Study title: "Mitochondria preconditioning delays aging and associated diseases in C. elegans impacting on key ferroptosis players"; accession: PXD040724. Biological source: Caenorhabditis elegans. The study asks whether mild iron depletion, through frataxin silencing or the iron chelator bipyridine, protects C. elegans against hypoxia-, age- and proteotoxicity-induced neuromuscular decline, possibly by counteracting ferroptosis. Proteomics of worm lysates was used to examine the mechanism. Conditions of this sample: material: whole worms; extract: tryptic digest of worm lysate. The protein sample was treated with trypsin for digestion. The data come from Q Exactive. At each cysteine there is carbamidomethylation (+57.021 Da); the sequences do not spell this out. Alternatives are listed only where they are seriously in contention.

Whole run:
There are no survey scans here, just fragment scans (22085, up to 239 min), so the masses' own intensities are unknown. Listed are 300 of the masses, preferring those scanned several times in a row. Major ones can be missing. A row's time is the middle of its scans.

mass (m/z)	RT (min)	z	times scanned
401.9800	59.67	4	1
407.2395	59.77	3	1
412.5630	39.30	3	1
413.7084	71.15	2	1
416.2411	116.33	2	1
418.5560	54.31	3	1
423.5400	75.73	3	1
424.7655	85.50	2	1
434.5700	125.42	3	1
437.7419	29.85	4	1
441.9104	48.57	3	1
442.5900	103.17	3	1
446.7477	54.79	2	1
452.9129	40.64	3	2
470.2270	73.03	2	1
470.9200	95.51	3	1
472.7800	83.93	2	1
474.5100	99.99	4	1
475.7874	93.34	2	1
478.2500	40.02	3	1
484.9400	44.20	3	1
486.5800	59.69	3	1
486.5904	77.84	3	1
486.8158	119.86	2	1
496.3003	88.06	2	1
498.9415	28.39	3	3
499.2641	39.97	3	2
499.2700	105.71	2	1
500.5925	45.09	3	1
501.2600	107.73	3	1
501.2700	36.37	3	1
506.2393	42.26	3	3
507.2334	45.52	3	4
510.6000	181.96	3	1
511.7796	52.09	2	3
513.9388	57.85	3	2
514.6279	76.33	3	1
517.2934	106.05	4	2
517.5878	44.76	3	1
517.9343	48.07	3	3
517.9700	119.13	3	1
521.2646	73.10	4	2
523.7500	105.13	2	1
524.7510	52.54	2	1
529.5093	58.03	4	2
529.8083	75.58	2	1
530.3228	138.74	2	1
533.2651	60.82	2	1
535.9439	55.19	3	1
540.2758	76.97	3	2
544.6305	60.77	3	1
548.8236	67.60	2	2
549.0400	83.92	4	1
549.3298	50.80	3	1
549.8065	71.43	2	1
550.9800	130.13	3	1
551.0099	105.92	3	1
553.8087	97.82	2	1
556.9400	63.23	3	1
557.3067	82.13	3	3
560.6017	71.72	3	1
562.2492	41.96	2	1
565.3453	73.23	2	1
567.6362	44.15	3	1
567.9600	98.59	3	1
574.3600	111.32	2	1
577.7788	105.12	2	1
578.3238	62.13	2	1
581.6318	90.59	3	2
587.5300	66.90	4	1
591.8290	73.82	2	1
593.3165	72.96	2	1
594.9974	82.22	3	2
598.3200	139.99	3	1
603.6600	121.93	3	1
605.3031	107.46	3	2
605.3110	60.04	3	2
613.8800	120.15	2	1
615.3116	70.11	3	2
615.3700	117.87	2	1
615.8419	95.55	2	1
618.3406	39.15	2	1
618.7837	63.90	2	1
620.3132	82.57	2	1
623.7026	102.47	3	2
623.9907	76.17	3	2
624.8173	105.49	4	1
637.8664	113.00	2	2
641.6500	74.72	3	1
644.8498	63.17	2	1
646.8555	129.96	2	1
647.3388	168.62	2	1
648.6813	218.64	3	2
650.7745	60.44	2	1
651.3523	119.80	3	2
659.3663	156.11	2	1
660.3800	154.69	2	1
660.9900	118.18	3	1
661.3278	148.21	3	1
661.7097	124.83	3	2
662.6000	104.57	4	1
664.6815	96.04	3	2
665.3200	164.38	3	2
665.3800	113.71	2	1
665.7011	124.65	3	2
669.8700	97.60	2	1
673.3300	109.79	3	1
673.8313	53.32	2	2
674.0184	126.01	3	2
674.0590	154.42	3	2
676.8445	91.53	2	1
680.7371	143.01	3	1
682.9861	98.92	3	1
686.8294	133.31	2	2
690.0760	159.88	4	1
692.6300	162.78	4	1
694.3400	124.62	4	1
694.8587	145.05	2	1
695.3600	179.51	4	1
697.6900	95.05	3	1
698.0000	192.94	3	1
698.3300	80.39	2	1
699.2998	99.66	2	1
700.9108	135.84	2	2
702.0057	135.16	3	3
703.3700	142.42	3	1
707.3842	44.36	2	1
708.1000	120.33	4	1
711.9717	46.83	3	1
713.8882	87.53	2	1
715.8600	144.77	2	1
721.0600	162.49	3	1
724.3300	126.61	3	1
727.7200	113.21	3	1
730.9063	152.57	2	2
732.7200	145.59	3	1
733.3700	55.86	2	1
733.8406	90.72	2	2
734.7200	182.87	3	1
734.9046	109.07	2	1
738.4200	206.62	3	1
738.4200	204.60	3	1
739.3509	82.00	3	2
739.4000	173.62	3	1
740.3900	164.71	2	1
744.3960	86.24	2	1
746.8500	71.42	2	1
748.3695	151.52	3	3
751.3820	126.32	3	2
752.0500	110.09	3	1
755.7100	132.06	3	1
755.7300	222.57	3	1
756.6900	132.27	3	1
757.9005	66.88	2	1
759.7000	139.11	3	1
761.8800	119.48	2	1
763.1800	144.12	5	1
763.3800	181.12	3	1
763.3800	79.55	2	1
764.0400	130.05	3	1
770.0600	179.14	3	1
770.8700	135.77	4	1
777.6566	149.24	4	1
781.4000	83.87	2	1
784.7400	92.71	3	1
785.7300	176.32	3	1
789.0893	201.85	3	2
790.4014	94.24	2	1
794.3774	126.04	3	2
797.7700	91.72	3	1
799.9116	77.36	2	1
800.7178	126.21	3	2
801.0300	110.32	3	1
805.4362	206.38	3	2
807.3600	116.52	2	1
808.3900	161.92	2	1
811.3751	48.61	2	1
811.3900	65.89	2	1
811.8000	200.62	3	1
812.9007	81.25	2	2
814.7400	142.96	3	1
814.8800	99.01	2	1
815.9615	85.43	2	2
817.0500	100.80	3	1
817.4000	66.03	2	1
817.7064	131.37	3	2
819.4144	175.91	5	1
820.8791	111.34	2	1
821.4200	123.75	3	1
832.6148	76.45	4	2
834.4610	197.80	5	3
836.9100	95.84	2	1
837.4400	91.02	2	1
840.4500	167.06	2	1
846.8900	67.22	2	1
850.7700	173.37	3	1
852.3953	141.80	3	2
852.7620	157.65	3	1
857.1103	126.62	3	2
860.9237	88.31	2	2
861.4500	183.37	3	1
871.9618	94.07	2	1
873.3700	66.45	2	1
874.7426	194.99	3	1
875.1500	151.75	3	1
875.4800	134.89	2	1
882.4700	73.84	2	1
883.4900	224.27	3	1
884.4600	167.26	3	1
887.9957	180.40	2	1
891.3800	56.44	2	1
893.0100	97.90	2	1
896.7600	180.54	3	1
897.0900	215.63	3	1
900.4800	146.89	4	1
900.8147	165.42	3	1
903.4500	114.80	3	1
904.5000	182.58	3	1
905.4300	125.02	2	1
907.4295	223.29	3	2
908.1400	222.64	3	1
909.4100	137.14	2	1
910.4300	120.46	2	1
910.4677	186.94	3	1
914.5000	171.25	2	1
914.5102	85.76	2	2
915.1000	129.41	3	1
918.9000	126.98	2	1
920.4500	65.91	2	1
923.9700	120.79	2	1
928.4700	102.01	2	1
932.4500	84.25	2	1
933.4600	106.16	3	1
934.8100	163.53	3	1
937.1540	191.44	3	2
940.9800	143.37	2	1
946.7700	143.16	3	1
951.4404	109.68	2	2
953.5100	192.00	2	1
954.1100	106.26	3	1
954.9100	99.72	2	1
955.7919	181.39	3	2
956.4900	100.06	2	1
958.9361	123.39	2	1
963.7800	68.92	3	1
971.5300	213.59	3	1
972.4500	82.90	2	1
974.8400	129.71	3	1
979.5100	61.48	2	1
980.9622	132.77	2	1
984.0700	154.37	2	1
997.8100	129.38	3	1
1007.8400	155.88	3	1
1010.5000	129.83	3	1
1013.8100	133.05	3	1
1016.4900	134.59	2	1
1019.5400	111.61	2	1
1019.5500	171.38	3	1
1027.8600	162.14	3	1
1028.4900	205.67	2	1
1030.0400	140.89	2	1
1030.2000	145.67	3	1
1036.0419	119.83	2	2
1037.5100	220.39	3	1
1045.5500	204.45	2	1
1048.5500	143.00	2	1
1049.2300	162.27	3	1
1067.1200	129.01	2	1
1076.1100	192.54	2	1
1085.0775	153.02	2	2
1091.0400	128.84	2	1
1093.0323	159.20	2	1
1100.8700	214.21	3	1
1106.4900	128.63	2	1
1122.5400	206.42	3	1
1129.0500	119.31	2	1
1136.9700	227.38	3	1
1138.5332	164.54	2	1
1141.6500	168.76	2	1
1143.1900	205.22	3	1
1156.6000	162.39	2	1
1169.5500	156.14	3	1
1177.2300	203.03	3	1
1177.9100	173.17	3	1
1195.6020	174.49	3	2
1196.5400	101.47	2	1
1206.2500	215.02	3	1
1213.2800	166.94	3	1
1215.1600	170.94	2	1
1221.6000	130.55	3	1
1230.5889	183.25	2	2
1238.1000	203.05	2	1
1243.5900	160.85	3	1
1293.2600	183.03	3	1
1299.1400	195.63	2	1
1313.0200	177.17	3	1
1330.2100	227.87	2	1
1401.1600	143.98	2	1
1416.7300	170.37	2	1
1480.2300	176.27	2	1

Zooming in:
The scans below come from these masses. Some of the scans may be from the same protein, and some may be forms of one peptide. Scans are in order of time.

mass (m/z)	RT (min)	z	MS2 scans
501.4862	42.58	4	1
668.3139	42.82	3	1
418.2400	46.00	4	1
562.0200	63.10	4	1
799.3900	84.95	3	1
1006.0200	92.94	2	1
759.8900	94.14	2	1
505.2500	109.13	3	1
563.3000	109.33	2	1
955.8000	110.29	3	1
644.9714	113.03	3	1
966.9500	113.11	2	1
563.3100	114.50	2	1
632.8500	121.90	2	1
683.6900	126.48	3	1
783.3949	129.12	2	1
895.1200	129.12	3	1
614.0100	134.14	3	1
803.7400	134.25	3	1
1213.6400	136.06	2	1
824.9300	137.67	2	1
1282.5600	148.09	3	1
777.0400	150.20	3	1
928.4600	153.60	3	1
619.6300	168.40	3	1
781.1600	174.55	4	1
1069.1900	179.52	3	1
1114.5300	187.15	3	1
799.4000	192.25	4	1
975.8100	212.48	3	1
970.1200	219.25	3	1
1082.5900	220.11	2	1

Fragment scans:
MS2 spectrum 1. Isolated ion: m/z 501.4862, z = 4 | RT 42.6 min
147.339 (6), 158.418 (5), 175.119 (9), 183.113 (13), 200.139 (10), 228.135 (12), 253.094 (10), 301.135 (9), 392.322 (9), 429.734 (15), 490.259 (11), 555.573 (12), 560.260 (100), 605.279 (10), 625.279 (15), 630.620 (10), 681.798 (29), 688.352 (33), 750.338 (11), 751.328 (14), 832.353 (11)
Best hit: LNIYHDCNDGIKPCQR
Est. probability: 0.99
Protein: Transthyretin-like family protein (ttr-6, O17345)
Annotation: y1+ at 175.119, y4+ at 560.260, y5+ at 688.352, y7++ at 429.734, y11++ at 681.798, y12++ at 750.338, y15+++ at 630.620, b2+ at 228.135, a2+ at 200.139, int. HD at 253.094

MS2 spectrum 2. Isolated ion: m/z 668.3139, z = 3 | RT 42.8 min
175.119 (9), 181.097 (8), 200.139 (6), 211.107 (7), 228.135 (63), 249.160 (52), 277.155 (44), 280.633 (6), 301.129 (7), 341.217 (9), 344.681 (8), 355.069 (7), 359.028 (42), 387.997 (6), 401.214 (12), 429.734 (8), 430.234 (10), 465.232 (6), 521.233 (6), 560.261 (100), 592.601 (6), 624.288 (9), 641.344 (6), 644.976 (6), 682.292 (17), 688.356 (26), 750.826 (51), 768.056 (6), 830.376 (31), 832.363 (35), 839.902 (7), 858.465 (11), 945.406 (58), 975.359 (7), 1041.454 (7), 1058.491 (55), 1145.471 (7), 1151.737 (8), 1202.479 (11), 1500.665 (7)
Same neutral mass as scan 1, in a different charge state and at about the same time. The peaks in common include scan 1's b2+, y1+, y4+, y5+ and y7++.
Best hit: LNIYHDCNDGIKPCQR
Est. probability: 0.99
Protein: Transthyretin-like family protein (ttr-6, O17345)
Annotation: y1+ at 175.119, y4+ at 560.261, y4++ at 280.633, y5+ at 688.356, y5++ at 344.681, y7+ at 858.465, y7++ at 429.734, y10++ at 624.288, y14+++ at 592.601, b2+ at 228.135, b3+ at 341.217, b5+ at 641.344, b9+ at 1145.471, b10+ at 1202.479, b2-NH3+ at 211.107, a2+ at 200.139, int. IY-CO at 249.160, int. IY at 277.155, int. YH at 301.129

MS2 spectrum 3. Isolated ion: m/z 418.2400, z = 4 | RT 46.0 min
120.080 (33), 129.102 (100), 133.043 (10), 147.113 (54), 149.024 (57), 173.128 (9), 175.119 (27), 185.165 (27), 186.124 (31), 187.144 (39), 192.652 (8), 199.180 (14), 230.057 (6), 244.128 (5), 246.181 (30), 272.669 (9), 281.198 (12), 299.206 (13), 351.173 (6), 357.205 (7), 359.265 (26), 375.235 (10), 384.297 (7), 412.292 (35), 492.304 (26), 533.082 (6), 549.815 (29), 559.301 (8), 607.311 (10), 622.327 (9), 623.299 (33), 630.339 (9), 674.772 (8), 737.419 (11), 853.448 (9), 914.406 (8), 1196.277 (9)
Best hit: GKLICDGRPASGVLVK
Est. probability: 0.99
Protein: Transthyretin-like family protein (ttr-6, O17345)
Annotation: y1+ at 147.113, y2+ at 246.181, y3+ at 359.265, y10++ at 492.304, y11++ at 549.815, b2+ at 186.124, b3+ at 299.206, b4+ at 412.292, y1-H2O+ at 129.102, b3-H2O+ at 281.198, a4+ at 384.297, int. SGV at 244.128, imm(C(cam)) at 133.043

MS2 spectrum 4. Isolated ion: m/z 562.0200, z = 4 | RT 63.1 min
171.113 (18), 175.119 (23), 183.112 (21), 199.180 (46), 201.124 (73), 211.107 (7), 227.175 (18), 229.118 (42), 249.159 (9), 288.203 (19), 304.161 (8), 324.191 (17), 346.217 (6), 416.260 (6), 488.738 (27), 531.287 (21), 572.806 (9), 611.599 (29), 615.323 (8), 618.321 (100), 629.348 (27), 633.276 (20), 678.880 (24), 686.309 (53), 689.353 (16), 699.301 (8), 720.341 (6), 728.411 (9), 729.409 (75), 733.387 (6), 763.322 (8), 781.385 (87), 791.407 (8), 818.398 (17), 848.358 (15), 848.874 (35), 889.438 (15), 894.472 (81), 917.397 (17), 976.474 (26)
Best hit: GIQLHGLEMCESAEKQEER via the M+1 peak
Est. probability: 0.98
Protein: Leucine carboxyl methyltransferase 1 (lcmt-1, P46554)
Annotation: y1+ at 175.119, y2+ at 304.161, y5+ at 689.353, y6+ at 818.398, y7+ at 889.438, y8+ at 976.474, y8++ at 488.738, y10++ at 633.276, y12++ at 763.322, y14++ at 848.358, y15+++ at 611.599, b2+ at 171.113

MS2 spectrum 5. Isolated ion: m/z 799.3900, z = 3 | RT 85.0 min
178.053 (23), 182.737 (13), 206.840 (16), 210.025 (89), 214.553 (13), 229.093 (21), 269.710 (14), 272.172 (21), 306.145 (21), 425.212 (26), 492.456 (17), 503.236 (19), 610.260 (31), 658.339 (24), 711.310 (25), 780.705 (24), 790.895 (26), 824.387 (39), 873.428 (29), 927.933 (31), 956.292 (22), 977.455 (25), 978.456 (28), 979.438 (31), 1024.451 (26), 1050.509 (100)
Best hit: NNTLVTVMDNKNEVITSTSCR
Est. probability: 0.90
Protein: Ribosomal protein S11 (mrps-11, Q23155)
Annotation: y5+ at 610.260, y6+ at 711.310, y7+ at 824.387, y16++ at 927.933, y17++ at 977.455, b2+ at 229.093, b4-H2O+ at 425.212

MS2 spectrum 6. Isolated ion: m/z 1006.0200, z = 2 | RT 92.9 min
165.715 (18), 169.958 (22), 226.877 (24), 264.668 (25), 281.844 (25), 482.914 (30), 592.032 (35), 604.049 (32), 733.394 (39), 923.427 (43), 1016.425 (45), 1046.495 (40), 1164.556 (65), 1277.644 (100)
Best hit: KVYDAGVIQLAGSYPGESR via the M+1 peak
Est. probability: 0.60
Other contenders: anything else [0.40]
Protein: Transthyretin-like family protein (ttr-6, O17345), if the peptide is right
Annotation: y9+ at 923.427, y11+ at 1164.556, y12+ at 1277.644, b7+ at 733.394

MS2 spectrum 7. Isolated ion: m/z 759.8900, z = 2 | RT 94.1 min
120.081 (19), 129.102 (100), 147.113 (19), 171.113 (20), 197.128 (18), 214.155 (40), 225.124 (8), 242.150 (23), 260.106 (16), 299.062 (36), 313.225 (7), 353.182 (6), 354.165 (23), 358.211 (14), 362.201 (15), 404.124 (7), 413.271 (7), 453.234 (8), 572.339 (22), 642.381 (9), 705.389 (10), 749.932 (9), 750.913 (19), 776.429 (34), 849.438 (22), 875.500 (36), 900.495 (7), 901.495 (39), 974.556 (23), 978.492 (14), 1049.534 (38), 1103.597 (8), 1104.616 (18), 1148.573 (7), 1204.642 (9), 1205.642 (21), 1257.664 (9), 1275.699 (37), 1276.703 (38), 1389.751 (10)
Best hit: QIEVAEYNPLSQK
Est. probability: 0.99
Protein: Ammonium transporter AmtB-like domain-containing protein (rhr-1, Q22947)
Annotation: y1+ at 147.113, y3+ at 362.201, y5+ at 572.339, y7+ at 849.438, y8+ at 978.492, y9+ at 1049.534, y10+ at 1148.573, b2+ at 242.150, y1-H2O+ at 129.102, b2-NH3+ at 225.124, b3-H2O+ at 353.182, b3-NH3+ at 354.165, b4-NH3+ at 453.234, a2+ at 214.155
Apparently also in the isolation window: KLATEVVAFSLGGPK (2+), giving b3+ at 313.225, y4+ at 358.211, b6+ at 642.381, y7+ at 705.389, y8+ at 776.429, y9+ at 875.500, y13+ at 1275.699

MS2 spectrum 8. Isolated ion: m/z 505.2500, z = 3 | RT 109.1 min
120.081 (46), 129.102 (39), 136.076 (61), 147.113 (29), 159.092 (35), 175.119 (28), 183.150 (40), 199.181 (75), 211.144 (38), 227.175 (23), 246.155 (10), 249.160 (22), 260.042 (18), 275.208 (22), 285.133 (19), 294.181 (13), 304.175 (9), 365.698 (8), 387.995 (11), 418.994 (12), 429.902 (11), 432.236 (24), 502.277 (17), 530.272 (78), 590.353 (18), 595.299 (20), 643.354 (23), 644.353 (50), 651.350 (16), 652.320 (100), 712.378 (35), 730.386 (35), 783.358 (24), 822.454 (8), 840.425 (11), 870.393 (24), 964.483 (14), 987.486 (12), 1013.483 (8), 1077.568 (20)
Best hit: RFPEISMGYWAR via the M+1 peak
Est. probability: 0.99
Protein: Leucine carboxyl methyltransferase 1 (lcmt-1, P46554)
Annotation: y1+ at 175.119, y2+ at 246.155, y3+ at 432.236, y4+ at 595.299, y5+ at 652.320, y6+ at 783.358, y7+ at 870.393, b2+ at 304.175, b4+ at 530.272, b5+ at 643.354, b6+ at 730.386, b6++ at 365.698, b6-H2O+ at 712.378, a4+ at 502.277, imm(F) at 120.081, imm(Y) at 136.076, imm(W) at 159.092, b5+ iso1 at 644.353

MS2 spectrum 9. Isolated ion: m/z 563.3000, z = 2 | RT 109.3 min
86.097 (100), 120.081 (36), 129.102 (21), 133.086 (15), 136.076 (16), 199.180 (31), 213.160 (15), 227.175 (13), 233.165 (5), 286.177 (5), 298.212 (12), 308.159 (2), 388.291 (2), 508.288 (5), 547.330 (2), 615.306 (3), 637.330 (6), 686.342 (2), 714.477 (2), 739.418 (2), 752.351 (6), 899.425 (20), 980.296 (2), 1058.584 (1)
Best hit: IIFDESFVR
Est. probability: 0.99
Protein: Protein arginine N-methyltransferase 7 (prmt-7, Q9XW42)
Annotation: y4+ at 508.288, y5+ at 637.330, y6+ at 752.351, y7+ at 899.425, b2+ at 227.175, a2+ at 199.180, imm(L/I) at 86.097, imm(F) at 120.081

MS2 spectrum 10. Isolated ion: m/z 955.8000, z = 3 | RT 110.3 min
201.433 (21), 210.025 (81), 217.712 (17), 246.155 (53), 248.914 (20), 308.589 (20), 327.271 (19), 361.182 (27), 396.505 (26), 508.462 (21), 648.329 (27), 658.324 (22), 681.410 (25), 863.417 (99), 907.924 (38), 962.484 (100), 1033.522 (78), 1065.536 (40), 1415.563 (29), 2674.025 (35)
Best hit: IGTGQVETMEGTTGAGIQTAVNTSSIDAR
Est. probability: 0.60
Other contenders: anything else [0.40]
Protein: Ribosomal protein S11 (mrps-11, Q23155), if the peptide is right
Annotation: y2+ at 246.155, y3+ at 361.182, y6+ at 648.329, y8+ at 863.417, y9+ at 962.484, y10+ at 1033.522

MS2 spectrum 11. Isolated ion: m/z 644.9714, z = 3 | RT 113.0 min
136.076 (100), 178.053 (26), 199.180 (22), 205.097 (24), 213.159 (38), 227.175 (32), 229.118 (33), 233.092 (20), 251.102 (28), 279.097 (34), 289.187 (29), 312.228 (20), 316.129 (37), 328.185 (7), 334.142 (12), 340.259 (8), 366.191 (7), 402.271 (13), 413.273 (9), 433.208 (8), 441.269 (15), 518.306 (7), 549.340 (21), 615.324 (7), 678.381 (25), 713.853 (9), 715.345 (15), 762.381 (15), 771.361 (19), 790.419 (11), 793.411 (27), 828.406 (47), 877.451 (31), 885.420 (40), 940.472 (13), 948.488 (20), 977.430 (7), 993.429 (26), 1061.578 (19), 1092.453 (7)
Best hit: YDLDRSENFDEFLAAK
Est. probability: 0.99
Protein: Fatty acid-binding protein homolog 3 (lbp-3, Q20222)
Annotation: y3+ at 289.187, y4+ at 402.271, y5+ at 549.340, y6+ at 678.381, y7+ at 793.411, y8+ at 940.472, y12++ at 713.853, y13++ at 771.361, y15++ at 885.420, b2+ at 279.097, b8+ at 993.429, a2+ at 251.102, int. DL at 229.118, imm(Y) at 136.076

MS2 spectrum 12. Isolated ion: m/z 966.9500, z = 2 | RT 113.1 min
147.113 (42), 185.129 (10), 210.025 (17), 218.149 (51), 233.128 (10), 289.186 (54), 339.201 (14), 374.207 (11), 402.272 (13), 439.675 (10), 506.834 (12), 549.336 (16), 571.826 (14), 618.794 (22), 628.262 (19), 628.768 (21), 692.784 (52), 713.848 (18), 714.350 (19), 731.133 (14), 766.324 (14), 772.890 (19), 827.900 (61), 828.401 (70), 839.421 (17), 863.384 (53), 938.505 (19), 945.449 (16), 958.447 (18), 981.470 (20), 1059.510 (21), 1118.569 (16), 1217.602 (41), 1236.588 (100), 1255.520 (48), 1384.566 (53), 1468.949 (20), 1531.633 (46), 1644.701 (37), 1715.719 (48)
Same neutral mass as scan 11, in a different charge state and at about the same time. Recurring here: that scan's y3+, y4+, y5+ and y12++.
Best hit: YDLDRSENFDEFLAAK
Est. probability: 0.99
Protein: Fatty acid-binding protein homolog 3 (lbp-3, Q20222)
Annotation: y1+ at 147.113, y2+ at 218.149, y3+ at 289.186, y4+ at 402.272, y5+ at 549.336, y12++ at 713.848, y14++ at 827.900, b10+ at 1255.520, b10++ at 628.262, b11+ at 1384.566, b11++ at 692.784, b12+ at 1531.633, b12++ at 766.324, b13+ at 1644.701, prec-NH3++ at 958.447, int. LA at 185.129, b10++ iso1 at 628.768, y12++ iso1 at 714.350, y14++ iso1 at 828.401

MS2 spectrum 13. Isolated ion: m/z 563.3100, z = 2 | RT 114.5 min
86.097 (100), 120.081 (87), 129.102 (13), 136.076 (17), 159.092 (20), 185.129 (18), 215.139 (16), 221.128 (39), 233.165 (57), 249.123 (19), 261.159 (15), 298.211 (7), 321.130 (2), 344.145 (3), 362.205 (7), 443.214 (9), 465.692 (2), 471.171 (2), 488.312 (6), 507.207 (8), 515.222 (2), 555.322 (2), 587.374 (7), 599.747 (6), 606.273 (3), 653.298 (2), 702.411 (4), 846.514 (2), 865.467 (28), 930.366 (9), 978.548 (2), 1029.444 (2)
Best hit: FLYDVEVLK
Est. probability: 0.99
Protein: Protein arginine N-methyltransferase 7 (prmt-7, Q9XW42)
Annotation: y4+ at 488.312, y5+ at 587.374, y6+ at 702.411, y7+ at 865.467, y8+ at 978.548, b2+ at 261.159, y1-H2O+ at 129.102, a2+ at 233.165, int. DVE at 344.145, int. DVEV at 443.214, int. YDVE at 507.207, imm(L/I) at 86.097, imm(F) at 120.081, imm(Y) at 136.076

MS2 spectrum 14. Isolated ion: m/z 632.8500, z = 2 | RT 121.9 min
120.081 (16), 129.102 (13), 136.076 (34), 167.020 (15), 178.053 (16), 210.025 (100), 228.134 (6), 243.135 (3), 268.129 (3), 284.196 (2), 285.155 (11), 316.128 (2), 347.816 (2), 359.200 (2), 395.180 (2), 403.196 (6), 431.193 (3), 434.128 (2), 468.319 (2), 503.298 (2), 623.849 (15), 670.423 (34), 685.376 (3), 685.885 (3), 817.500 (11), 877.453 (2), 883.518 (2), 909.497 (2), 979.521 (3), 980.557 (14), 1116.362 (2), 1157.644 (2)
Best hit: QGVYFPITALR
Est. probability: 0.90
Protein: Protein arginine N-methyltransferase 7 (prmt-7, Q9XW42)
Annotation: y6+ at 670.423, y7+ at 817.500, y8+ at 980.557, b3+ at 285.155, b3-NH3+ at 268.129, b4-NH3+ at 431.193, prec-H2O++ at 623.849, imm(F) at 120.081, imm(Y) at 136.076

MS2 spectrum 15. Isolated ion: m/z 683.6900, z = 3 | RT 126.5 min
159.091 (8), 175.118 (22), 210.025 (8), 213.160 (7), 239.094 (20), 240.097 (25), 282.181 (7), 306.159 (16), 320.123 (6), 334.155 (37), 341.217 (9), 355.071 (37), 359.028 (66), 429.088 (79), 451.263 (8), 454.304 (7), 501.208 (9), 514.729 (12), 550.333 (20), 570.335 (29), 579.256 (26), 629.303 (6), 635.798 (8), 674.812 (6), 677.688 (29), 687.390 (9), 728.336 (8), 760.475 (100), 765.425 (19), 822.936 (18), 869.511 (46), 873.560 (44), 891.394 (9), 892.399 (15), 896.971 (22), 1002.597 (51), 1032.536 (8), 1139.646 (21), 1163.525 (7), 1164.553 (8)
Best hit: QQFDGVAYHELPLVYIR via the M+1 peak
Est. probability: 0.99
Protein: Ribosomal protein S11 (mrps-11, Q23155)
Annotation: y1+ at 175.118, y3+ at 451.263, y4+ at 550.333, y6+ at 760.475, y7+ at 873.560, y8+ at 1002.597, y9+ at 1139.646, y9++ at 570.335, y11++ at 687.390, y13++ at 765.425, y14++ at 822.936, b2-NH3+ at 240.097, b4-H2O+ at 501.208, b7-H2O+ at 728.336, b8-H2O+ at 891.394, b8-NH3+ at 892.399, b9-H2O++ at 514.729, b10-H2O++ at 579.256, b11-H2O++ at 635.798, prec-NH3+++ at 677.688, int. LV at 213.160, int. FDG at 320.123

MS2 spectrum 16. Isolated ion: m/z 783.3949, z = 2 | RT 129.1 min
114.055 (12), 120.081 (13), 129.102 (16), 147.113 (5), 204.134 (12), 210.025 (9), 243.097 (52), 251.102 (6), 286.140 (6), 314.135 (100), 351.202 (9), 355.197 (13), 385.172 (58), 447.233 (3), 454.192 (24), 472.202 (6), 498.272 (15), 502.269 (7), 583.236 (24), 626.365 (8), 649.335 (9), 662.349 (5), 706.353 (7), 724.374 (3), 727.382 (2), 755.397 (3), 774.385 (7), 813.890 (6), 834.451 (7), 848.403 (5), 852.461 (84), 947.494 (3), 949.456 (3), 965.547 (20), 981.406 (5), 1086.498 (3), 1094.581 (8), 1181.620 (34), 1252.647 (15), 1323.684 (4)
Best hit: [+42.0106]-AEAASEIPEKFFGK
Est. probability: 0.99
Protein: Fatty acid-binding protein homolog 3 (lbp-3, Q20222)
Annotation: y1+ at 147.113, y2+ at 204.134, y3+ at 351.202, y4+ at 498.272, y5+ at 626.365, y7+ at 852.461, y8+ at 965.547, y9+ at 1094.581, y10+ at 1181.620, y11+ at 1252.647, y12+ at 1323.684, y12++ at 662.349, b1+ at 114.055, b2+ at 243.097, b3+ at 314.135, b4+ at 385.172, b5+ at 472.202, y1-H2O+ at 129.102, y7-H2O+ at 834.451, b5-H2O+ at 454.192, b6-H2O+ at 583.236, a3+ at 286.140, prec-H2O++ at 774.385, int. PEK at 355.197, int. PEKF at 502.269, int. PEKFF at 649.335, int. PEKFFG at 706.353, imm(F) at 120.081

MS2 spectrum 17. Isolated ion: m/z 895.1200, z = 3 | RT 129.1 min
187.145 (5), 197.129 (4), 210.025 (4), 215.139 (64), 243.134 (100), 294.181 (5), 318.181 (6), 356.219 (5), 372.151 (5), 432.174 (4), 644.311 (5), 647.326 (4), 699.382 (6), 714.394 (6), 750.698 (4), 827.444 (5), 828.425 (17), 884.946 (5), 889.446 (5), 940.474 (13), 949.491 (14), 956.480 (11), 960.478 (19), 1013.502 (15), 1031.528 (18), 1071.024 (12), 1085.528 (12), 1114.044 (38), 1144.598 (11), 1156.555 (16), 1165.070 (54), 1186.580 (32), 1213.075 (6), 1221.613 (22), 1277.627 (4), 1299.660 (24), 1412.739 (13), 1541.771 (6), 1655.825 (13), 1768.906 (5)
Best hit: LEITSNEQLNELLTEEQYNKFK
Est. probability: 0.99
Protein: Glycine cleavage system H protein (gcsh-1, O62122)
Annotation: y2+ at 294.181, y5+ at 699.382, y6+ at 827.444, y7+ at 956.480, y8+ at 1085.528, y9+ at 1186.580, y10+ at 1299.660, y11+ at 1412.739, y12+ at 1541.771, y13+ at 1655.825, y13++ at 828.425, y14+ at 1768.906, y14++ at 884.946, y16++ at 1013.502, y18++ at 1114.044, b2+ at 243.134, b3+ at 356.219, y15-NH3++ at 940.474, a2+ at 215.139, prec-NH3+++ at 889.446, int. NEQ at 372.151, int. TSNE at 432.174

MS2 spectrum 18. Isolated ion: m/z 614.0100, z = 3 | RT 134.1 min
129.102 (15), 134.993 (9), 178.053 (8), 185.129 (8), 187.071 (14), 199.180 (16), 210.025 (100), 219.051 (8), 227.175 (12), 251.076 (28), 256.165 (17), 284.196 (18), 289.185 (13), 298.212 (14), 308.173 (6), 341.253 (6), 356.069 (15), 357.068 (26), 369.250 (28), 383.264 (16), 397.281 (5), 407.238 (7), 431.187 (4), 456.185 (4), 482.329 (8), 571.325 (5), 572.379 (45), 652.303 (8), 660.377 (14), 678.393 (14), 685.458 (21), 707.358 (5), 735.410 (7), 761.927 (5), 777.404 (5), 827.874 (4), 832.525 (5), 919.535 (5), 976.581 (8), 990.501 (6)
Best hit: GLHVATVGEGSFLGLLAAK
Est. probability: 0.90
Protein: Protein arginine N-methyltransferase 7 (prmt-7, Q9XW42)
Annotation: y3+ at 289.185, y6+ at 572.379, y7+ at 685.458, y8+ at 832.525, y10+ at 976.581, b3+ at 308.173, b4+ at 407.238, b7+ at 678.393, b8+ at 735.410, y1-H2O+ at 129.102, b7-H2O+ at 660.377, b11-H2O+ at 990.501, int. LAA at 256.165, int. LGL at 284.196, int. LLA at 298.212, int. LLAA at 369.250, int. LGLL at 397.281

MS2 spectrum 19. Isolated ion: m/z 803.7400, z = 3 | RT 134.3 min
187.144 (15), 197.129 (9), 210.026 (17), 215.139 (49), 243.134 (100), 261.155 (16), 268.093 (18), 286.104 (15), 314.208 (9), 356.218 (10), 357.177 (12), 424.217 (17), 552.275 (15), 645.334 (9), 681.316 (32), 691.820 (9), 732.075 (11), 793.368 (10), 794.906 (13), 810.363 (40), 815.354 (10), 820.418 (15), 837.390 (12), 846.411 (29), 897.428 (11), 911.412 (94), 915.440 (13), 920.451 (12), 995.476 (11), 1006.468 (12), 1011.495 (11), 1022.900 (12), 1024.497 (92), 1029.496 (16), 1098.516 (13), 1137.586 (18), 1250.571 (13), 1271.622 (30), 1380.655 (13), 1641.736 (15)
Best hit: LEITSNEQLNELLTEEQYNK via the M+1 peak
Est. probability: 0.99
Protein: Glycine cleavage system H protein (gcsh-1, O62122)
Annotation: y2+ at 261.155, y3+ at 424.217, y4+ at 552.275, y5+ at 681.316, y6+ at 810.363, y7+ at 911.412, y8+ at 1024.497, y9+ at 1137.586, y11+ at 1380.655, b2+ at 243.134, b3+ at 356.218, b8+ at 915.440, b11+ at 1271.622, y8-H2O+ at 1006.468, b8-H2O+ at 897.428, b9-NH3+ at 1011.495, a2+ at 215.139, int. LNE at 357.177

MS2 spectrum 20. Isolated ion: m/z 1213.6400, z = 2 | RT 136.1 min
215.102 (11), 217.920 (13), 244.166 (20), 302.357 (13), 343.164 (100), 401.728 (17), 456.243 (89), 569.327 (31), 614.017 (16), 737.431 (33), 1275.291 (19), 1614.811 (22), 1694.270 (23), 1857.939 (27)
Best hit: DVQIILESTSNQNFVGSIVHPK via the M+1 peak
Est. probability: 0.90
Protein: Staphylococcal nuclease domain-containing protein 1 (tsn-1, Q19328)
Annotation: y2+ at 244.166, y7+ at 737.431, y15+ at 1614.811, b2+ at 215.102, b3+ at 343.164, b4+ at 456.243, b5+ at 569.327

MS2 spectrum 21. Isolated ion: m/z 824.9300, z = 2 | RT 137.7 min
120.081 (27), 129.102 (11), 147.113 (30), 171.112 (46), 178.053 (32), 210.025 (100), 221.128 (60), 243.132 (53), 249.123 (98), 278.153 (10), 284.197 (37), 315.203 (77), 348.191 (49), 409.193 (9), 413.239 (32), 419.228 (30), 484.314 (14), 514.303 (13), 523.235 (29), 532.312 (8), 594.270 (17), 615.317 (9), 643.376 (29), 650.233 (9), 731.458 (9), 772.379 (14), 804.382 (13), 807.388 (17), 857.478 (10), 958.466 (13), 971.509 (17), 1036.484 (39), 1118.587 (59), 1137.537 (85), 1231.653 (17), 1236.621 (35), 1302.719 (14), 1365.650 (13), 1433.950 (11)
Best hit: GLLEVTTQNVANMMK
Est. probability: 0.90
Protein: Skp1-related protein (skr-4, Q9U1Y9)
Annotation: y1+ at 147.113, y2+ at 278.153, y3+ at 409.193, y4+ at 523.235, y5+ at 594.270, y7+ at 807.388, y9+ at 1036.484, y10+ at 1137.537, y12+ at 1365.650, b2+ at 171.112, b3+ at 284.197, b4+ at 413.239, y1-H2O+ at 129.102
Apparently also in the isolation window: TFVALFNDVTQVPAK (2+), giving b2+ at 249.123, y3+ at 315.203, b3+ at 348.191, b4+ at 419.228, b5+ at 532.312, y6+ at 643.376, y9+ at 971.509, y10+ at 1118.587, b11+ at 1236.621

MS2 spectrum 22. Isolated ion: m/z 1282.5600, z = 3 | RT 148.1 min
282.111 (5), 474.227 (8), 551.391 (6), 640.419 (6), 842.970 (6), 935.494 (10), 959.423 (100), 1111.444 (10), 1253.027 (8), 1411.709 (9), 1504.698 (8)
Best hit: AYHCDSTIYALDLESGEWTETSDQLPLCDSPRD via the M+1 peak
Est. probability: 0.55
Other contenders: anything else [0.45]
Protein: 6-phosphofructo-2-kinase/fructose-2,6-bisphosphatase (pfkb-1.2, Q21122), if the peptide is right
Annotation: y4+ at 474.227, y8+ at 959.423, b9+ at 1111.444

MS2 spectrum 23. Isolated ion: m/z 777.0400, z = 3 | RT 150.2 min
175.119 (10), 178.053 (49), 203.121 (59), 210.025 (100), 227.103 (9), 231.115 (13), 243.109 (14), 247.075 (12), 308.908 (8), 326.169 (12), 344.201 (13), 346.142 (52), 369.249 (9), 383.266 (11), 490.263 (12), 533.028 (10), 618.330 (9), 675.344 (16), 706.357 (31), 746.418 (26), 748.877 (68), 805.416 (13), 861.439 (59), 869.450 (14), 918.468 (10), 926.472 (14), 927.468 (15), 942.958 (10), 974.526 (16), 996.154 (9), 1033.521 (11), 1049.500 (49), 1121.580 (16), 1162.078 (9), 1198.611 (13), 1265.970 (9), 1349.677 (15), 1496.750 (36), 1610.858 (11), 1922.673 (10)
Best hit: VMDMNQIFNNFLDQKEVSR via the M+1 peak
Est. probability: 0.99
Protein: Leucine carboxyl methyltransferase 1 (lcmt-1, P46554)
Annotation: y1+ at 175.119, y4+ at 490.263, y6+ at 746.418, y7+ at 861.439, y8+ at 974.526, y9+ at 1121.580, y10++ at 618.330, y11+ at 1349.677, y11++ at 675.344, y12+ at 1496.750, y12++ at 748.877, y13++ at 805.416, y14++ at 869.450, y15++ at 926.472, y17++ at 1049.500, b2+ at 231.115, b3+ at 346.142, a2+ at 203.121, int. NQ at 243.109, int. MD at 247.075

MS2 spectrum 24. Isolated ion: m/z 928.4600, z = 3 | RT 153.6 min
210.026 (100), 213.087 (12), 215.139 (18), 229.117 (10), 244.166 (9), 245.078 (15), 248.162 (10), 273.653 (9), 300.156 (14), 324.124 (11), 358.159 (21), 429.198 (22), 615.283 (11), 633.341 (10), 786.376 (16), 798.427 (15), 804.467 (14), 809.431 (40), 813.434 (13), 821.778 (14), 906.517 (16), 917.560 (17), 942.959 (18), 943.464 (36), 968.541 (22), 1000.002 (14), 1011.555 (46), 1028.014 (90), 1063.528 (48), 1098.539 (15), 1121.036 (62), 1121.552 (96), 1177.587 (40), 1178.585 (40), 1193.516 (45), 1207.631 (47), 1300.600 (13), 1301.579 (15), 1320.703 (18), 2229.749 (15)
Best hit: ALDELDAGICEGLTYEDILQRYPK via the M+1 peak
Est. probability: 0.90
Protein: 6-phosphofructo-2-kinase/fructose-2,6-bisphosphatase (pfkb-1.2, Q21122)
Annotation: y2+ at 244.166, y6+ at 804.467, y7+ at 917.560, y13++ at 798.427, y15++ at 942.959, y17++ at 1028.014, y18++ at 1063.528, y19++ at 1121.036, y20++ at 1177.587, b3+ at 300.156, b4+ at 429.198, y4-NH3++ at 273.653, int. LDE at 358.159, y15++ iso1 at 943.464

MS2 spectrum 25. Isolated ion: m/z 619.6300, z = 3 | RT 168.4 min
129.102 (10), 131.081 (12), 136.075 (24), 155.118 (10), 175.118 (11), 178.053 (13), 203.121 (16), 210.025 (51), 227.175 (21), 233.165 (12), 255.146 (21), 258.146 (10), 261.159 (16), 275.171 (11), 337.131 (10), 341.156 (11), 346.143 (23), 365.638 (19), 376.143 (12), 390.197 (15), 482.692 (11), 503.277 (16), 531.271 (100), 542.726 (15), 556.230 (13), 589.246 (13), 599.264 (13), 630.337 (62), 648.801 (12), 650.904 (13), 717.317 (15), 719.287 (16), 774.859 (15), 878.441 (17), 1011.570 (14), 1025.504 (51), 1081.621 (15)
Best hit: VMDMNQIFNNFLDQK
Est. probability: 0.99
Protein: Leucine carboxyl methyltransferase 1 (lcmt-1, P46554)
Annotation: y2+ at 275.171, y3+ at 390.197, y4+ at 503.277, y7+ at 878.441, y8+ at 1025.504, b3+ at 346.143, b6+ at 719.287, y1-H2O+ at 129.102, y2-NH3+ at 258.146, a2+ at 203.121

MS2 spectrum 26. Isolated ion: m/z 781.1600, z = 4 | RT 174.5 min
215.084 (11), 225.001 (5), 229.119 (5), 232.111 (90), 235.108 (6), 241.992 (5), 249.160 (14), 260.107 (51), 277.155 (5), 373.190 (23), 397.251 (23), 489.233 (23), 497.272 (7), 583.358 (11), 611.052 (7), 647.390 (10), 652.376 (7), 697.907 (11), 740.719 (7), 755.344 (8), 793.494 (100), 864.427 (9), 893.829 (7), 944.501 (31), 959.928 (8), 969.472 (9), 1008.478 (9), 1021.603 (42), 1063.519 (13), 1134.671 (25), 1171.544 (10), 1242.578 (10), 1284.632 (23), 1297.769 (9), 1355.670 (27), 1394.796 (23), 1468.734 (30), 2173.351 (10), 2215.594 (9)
Best hit: CVLAYFYDRPLSELPYIDIPLHSLVK
Est. probability: 0.90
Protein: 6-phosphofructo-2-kinase/fructose-2,6-bisphosphatase (pfkb-1.2, Q21122)
Annotation: y5+ at 583.358, y7+ at 793.494, y7++ at 397.251, y9+ at 1021.603, y10+ at 1134.671, y11+ at 1297.769, y12+ at 1394.796, y12++ at 697.907, b2+ at 260.107, b3+ at 373.190, b14++ at 864.427, a2+ at 232.111, int. ID at 229.119, int. AY at 235.108, int. YI-CO at 249.160, int. YI at 277.155, int. PYID at 489.233, int. PLHSLV at 647.390

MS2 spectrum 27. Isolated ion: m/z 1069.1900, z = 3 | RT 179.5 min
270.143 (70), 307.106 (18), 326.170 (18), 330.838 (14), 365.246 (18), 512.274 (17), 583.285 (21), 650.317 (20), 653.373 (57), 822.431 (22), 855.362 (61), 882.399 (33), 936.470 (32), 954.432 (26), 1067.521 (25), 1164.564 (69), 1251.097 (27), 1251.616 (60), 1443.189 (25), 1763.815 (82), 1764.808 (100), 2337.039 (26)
Best hit: VTSLTDSPDIVLAEPFYMSAMNPWNHLR via the M+1 peak
Est. probability: 0.60
Other contenders: anything else [0.40]
Protein: Protein arginine N-methyltransferase 7 (prmt-7, Q9XW42), if the peptide is right
Annotation: y6+ at 822.431, y7+ at 936.470, y8+ at 1067.521, y14+ at 1763.815, y14++ at 882.399, y21++ at 1251.097, b3-H2O+ at 270.143, int. PDI at 326.170, y14+ iso1 at 1764.808

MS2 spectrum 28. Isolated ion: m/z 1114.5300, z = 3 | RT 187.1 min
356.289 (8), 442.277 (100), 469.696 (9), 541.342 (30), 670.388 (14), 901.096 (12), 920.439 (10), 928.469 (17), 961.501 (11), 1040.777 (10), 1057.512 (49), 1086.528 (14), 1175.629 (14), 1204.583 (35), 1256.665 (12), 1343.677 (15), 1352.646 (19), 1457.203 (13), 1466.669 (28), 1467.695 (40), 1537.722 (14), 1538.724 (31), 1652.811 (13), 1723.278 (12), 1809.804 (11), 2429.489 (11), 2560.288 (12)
Best hit: LGGDSPLTEDGQKYASALADFFEEEEVPGLR via the M+1 peak
Est. probability: 0.80
Other contenders: LGGDSPLTEDGQ[+0.9840]KYASALADFFEEEEVPGLR [0.10]
Protein: 6-phosphofructo-2-kinase/fructose-2,6-bisphosphatase (pfkb-1.2, Q21122)
Annotation for the leading candidate: y4+ at 442.277, y5+ at 541.342, y6+ at 670.388, y8+ at 928.469, y9+ at 1057.512, y10+ at 1204.583, y12+ at 1466.669, y13+ at 1537.722, y13+ iso1 at 1538.724

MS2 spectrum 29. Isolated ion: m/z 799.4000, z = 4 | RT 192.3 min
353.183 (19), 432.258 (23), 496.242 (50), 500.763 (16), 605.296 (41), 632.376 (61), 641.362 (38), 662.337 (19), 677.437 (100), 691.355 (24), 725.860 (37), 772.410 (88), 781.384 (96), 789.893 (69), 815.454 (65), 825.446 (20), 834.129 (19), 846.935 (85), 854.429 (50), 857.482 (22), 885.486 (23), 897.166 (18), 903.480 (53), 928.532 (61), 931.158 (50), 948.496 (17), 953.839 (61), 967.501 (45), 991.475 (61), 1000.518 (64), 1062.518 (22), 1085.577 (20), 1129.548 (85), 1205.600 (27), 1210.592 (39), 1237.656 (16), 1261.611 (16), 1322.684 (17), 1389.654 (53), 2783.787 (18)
Best hit: IREIEMLDEMELLQQLFAHYCVVSAR via the M+1 peak
Est. probability: 0.95
Protein: Leucine carboxyl methyltransferase 1 (lcmt-1, P46554)
Annotation: y4+ at 432.258, y6+ at 691.355, y7+ at 854.429, y8+ at 991.475, y8++ at 496.242, y9+ at 1062.518, y10++ at 605.296, y11+ at 1322.684, y12++ at 725.860, y13++ at 789.893, y16++ at 967.501, b5+ at 641.362, b6+ at 772.410, b7+ at 885.486, b8+ at 1000.518, b8++ at 500.763, b9+ at 1129.548, b11+ at 1389.654, y13-NH3++ at 781.384

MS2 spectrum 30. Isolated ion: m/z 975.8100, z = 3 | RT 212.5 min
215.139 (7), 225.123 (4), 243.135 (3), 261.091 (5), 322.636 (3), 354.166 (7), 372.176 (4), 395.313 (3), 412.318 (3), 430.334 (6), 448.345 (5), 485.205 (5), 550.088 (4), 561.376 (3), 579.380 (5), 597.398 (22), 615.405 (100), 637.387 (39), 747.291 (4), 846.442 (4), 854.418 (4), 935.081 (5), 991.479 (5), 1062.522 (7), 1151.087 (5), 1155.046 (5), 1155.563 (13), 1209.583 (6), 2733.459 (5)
Best hit: EIEMLDEMELLQQLFAHYCVVSAR via the M+1 peak
Est. probability: 0.90
Protein: Leucine carboxyl methyltransferase 1 (lcmt-1, P46554)
Annotation: y7+ at 854.418, y8+ at 991.479, y9+ at 1062.522, y10+ at 1209.583, y14++ at 846.442, y19++ at 1155.046, b2+ at 243.135, b3+ at 372.176, b2-H2O+ at 225.123, b3-H2O+ at 354.166, b4-H2O+ at 485.205, a2+ at 215.139

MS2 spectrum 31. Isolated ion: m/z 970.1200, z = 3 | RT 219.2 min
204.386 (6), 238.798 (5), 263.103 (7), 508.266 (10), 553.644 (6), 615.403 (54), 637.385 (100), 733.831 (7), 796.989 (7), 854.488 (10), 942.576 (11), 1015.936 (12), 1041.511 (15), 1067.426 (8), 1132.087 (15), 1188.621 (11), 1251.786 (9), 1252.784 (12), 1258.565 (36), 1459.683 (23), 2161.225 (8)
Best hit: DFLNEFDGNAQVVSLGCGFDTLFWR via the M+1 peak
Est. probability: 0.45
Other contenders: DFLN[+0.9840]EFDGNAQVVSLGCGFDTLFWR [0.05]; DFLNEFDGN[+0.9840]AQVVSLGCGFDTLFWR [0.05]; anything else [0.45]
Protein: Leucine carboxyl methyltransferase 1 (lcmt-1, P46554), if the peptide is right
Annotation for the leading candidate: y3+ at 508.266, y8+ at 1041.511, y10+ at 1258.565, b2+ at 263.103

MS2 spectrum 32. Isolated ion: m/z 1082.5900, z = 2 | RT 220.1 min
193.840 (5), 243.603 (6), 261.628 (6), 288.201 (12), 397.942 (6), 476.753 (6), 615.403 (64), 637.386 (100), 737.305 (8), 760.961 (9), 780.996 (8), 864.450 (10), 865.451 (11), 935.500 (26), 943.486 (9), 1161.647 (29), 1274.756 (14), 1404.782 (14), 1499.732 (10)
Best hit: VDQGTLFEIILAANYLDIR
Est. probability: 0.90
Protein: Skp1-related protein (skr-4, Q9U1Y9)
Annotation: y2+ at 288.201, y7+ at 864.450, y8+ at 935.500, y10+ at 1161.647, y11+ at 1274.756, y7+ iso1 at 865.451

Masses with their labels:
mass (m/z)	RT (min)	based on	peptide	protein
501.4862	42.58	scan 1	LNIYHDCNDGIKPCQR	ttr-6
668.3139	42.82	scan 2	LNIYHDCNDGIKPCQR	ttr-6
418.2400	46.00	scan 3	GKLICDGRPASGVLVK	ttr-6
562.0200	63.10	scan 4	GIQLHGLEMCESAEKQEER via the M+1 peak	lcmt-1
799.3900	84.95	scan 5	NNTLVTVMDNKNEVITSTSCR	mrps-11
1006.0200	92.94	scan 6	KVYDAGVIQLAGSYPGESR via the M+1 peak (uncertain)	ttr-6, if the peptide is right
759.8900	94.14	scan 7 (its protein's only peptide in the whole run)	QIEVAEYNPLSQK	rhr-1 (rests on one peptide)
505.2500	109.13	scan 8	RFPEISMGYWAR via the M+1 peak	lcmt-1
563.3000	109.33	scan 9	IIFDESFVR	prmt-7
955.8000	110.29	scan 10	IGTGQVETMEGTTGAGIQTAVNTSSIDAR (uncertain)	mrps-11, if the peptide is right
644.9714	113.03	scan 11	YDLDRSENFDEFLAAK	lbp-3
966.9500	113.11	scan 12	YDLDRSENFDEFLAAK	lbp-3
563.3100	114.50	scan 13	FLYDVEVLK	prmt-7
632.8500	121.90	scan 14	QGVYFPITALR	prmt-7
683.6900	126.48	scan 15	QQFDGVAYHELPLVYIR via the M+1 peak	mrps-11
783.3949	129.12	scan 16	[+42.0106]-AEAASEIPEKFFGK	lbp-3
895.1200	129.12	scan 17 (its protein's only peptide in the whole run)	LEITSNEQLNELLTEEQYNKFK	gcsh-1 (rests on one peptide)
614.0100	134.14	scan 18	GLHVATVGEGSFLGLLAAK	prmt-7
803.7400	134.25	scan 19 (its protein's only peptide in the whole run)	LEITSNEQLNELLTEEQYNK via the M+1 peak	gcsh-1 (rests on one peptide)
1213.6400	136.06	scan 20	DVQIILESTSNQNFVGSIVHPK via the M+1 peak	tsn-1
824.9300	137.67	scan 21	GLLEVTTQNVANMMK	skr-4
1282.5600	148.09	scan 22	AYHCDSTIYALDLESGEWTETSDQLPLCDSPRD via the M+1 peak (uncertain)	pfkb-1.2, if the peptide is right
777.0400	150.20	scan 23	VMDMNQIFNNFLDQKEVSR via the M+1 peak	lcmt-1
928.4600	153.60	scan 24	ALDELDAGICEGLTYEDILQRYPK via the M+1 peak	pfkb-1.2
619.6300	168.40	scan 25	VMDMNQIFNNFLDQK	lcmt-1
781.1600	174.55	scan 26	CVLAYFYDRPLSELPYIDIPLHSLVK	pfkb-1.2
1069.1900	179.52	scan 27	VTSLTDSPDIVLAEPFYMSAMNPWNHLR via the M+1 peak (uncertain)	prmt-7, if the peptide is right
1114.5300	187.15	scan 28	LGGDSPLTEDGQKYASALADFFEEEEVPGLR via the M+1 peak (uncertain)	pfkb-1.2
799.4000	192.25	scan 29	IREIEMLDEMELLQQLFAHYCVVSAR via the M+1 peak	lcmt-1
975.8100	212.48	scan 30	EIEMLDEMELLQQLFAHYCVVSAR via the M+1 peak	lcmt-1
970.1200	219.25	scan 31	DFLNEFDGNAQVVSLGCGFDTLFWR via the M+1 peak (only a guess)	lcmt-1, if the peptide is right
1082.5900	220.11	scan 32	VDQGTLFEIILAANYLDIR	skr-4

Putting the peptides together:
- Scans 1, 2 and 3: 2 peptides of Transthyretin-like family protein (ttr-6, O17345). These scans cover residues 30-45 and 85-100 of its 141 residues. Scan 6 may belong here too.
- Scans 4, 8, 23, 25, 29 and 30: 6 peptides of Leucine carboxyl methyltransferase 1 (lcmt-1, P46554). These scans cover residues 71-82, 259-277 and 288-332 of its 333 residues. Scan 31 may belong here too.
- Scans 5 and 15: 2 peptides of Ribosomal protein S11 (mrps-11, Q23155). These scans cover residues 87-103 and 107-127 of its 208 residues. Scan 10 may belong here too.
- Scans 9, 13, 14 and 18: 4 peptides of Protein arginine N-methyltransferase 7 (prmt-7, Q9XW42). These scans cover residues 246-254, 380-398, 462-470 and 609-619 of its 647 residues. Scan 27 may belong here too.
- Scans 11, 12 and 16: 2 peptides of Fatty acid-binding protein homolog 3 (lbp-3, Q20222). These scans cover residues 17-46 of its 165 residues.
- Scans 17 and 19: 2 peptides of Glycine cleavage system H protein (gcsh-1, O62122). These scans cover residues 120-141 of its 148 residues.
- Scans 21 and 32: 2 peptides of Skp1-related protein (skr-4, Q9U1Y9). These scans cover residues 93-126 of its 159 residues.
- Scans 24, 26 and 28: 3 peptides of 6-phosphofructo-2-kinase/fructose-2,6-bisphosphatase (pfkb-1.2, Q21122). These scans cover residues 264-294, 321-344 and 395-420 of its 457 residues. Scan 22 may belong here too.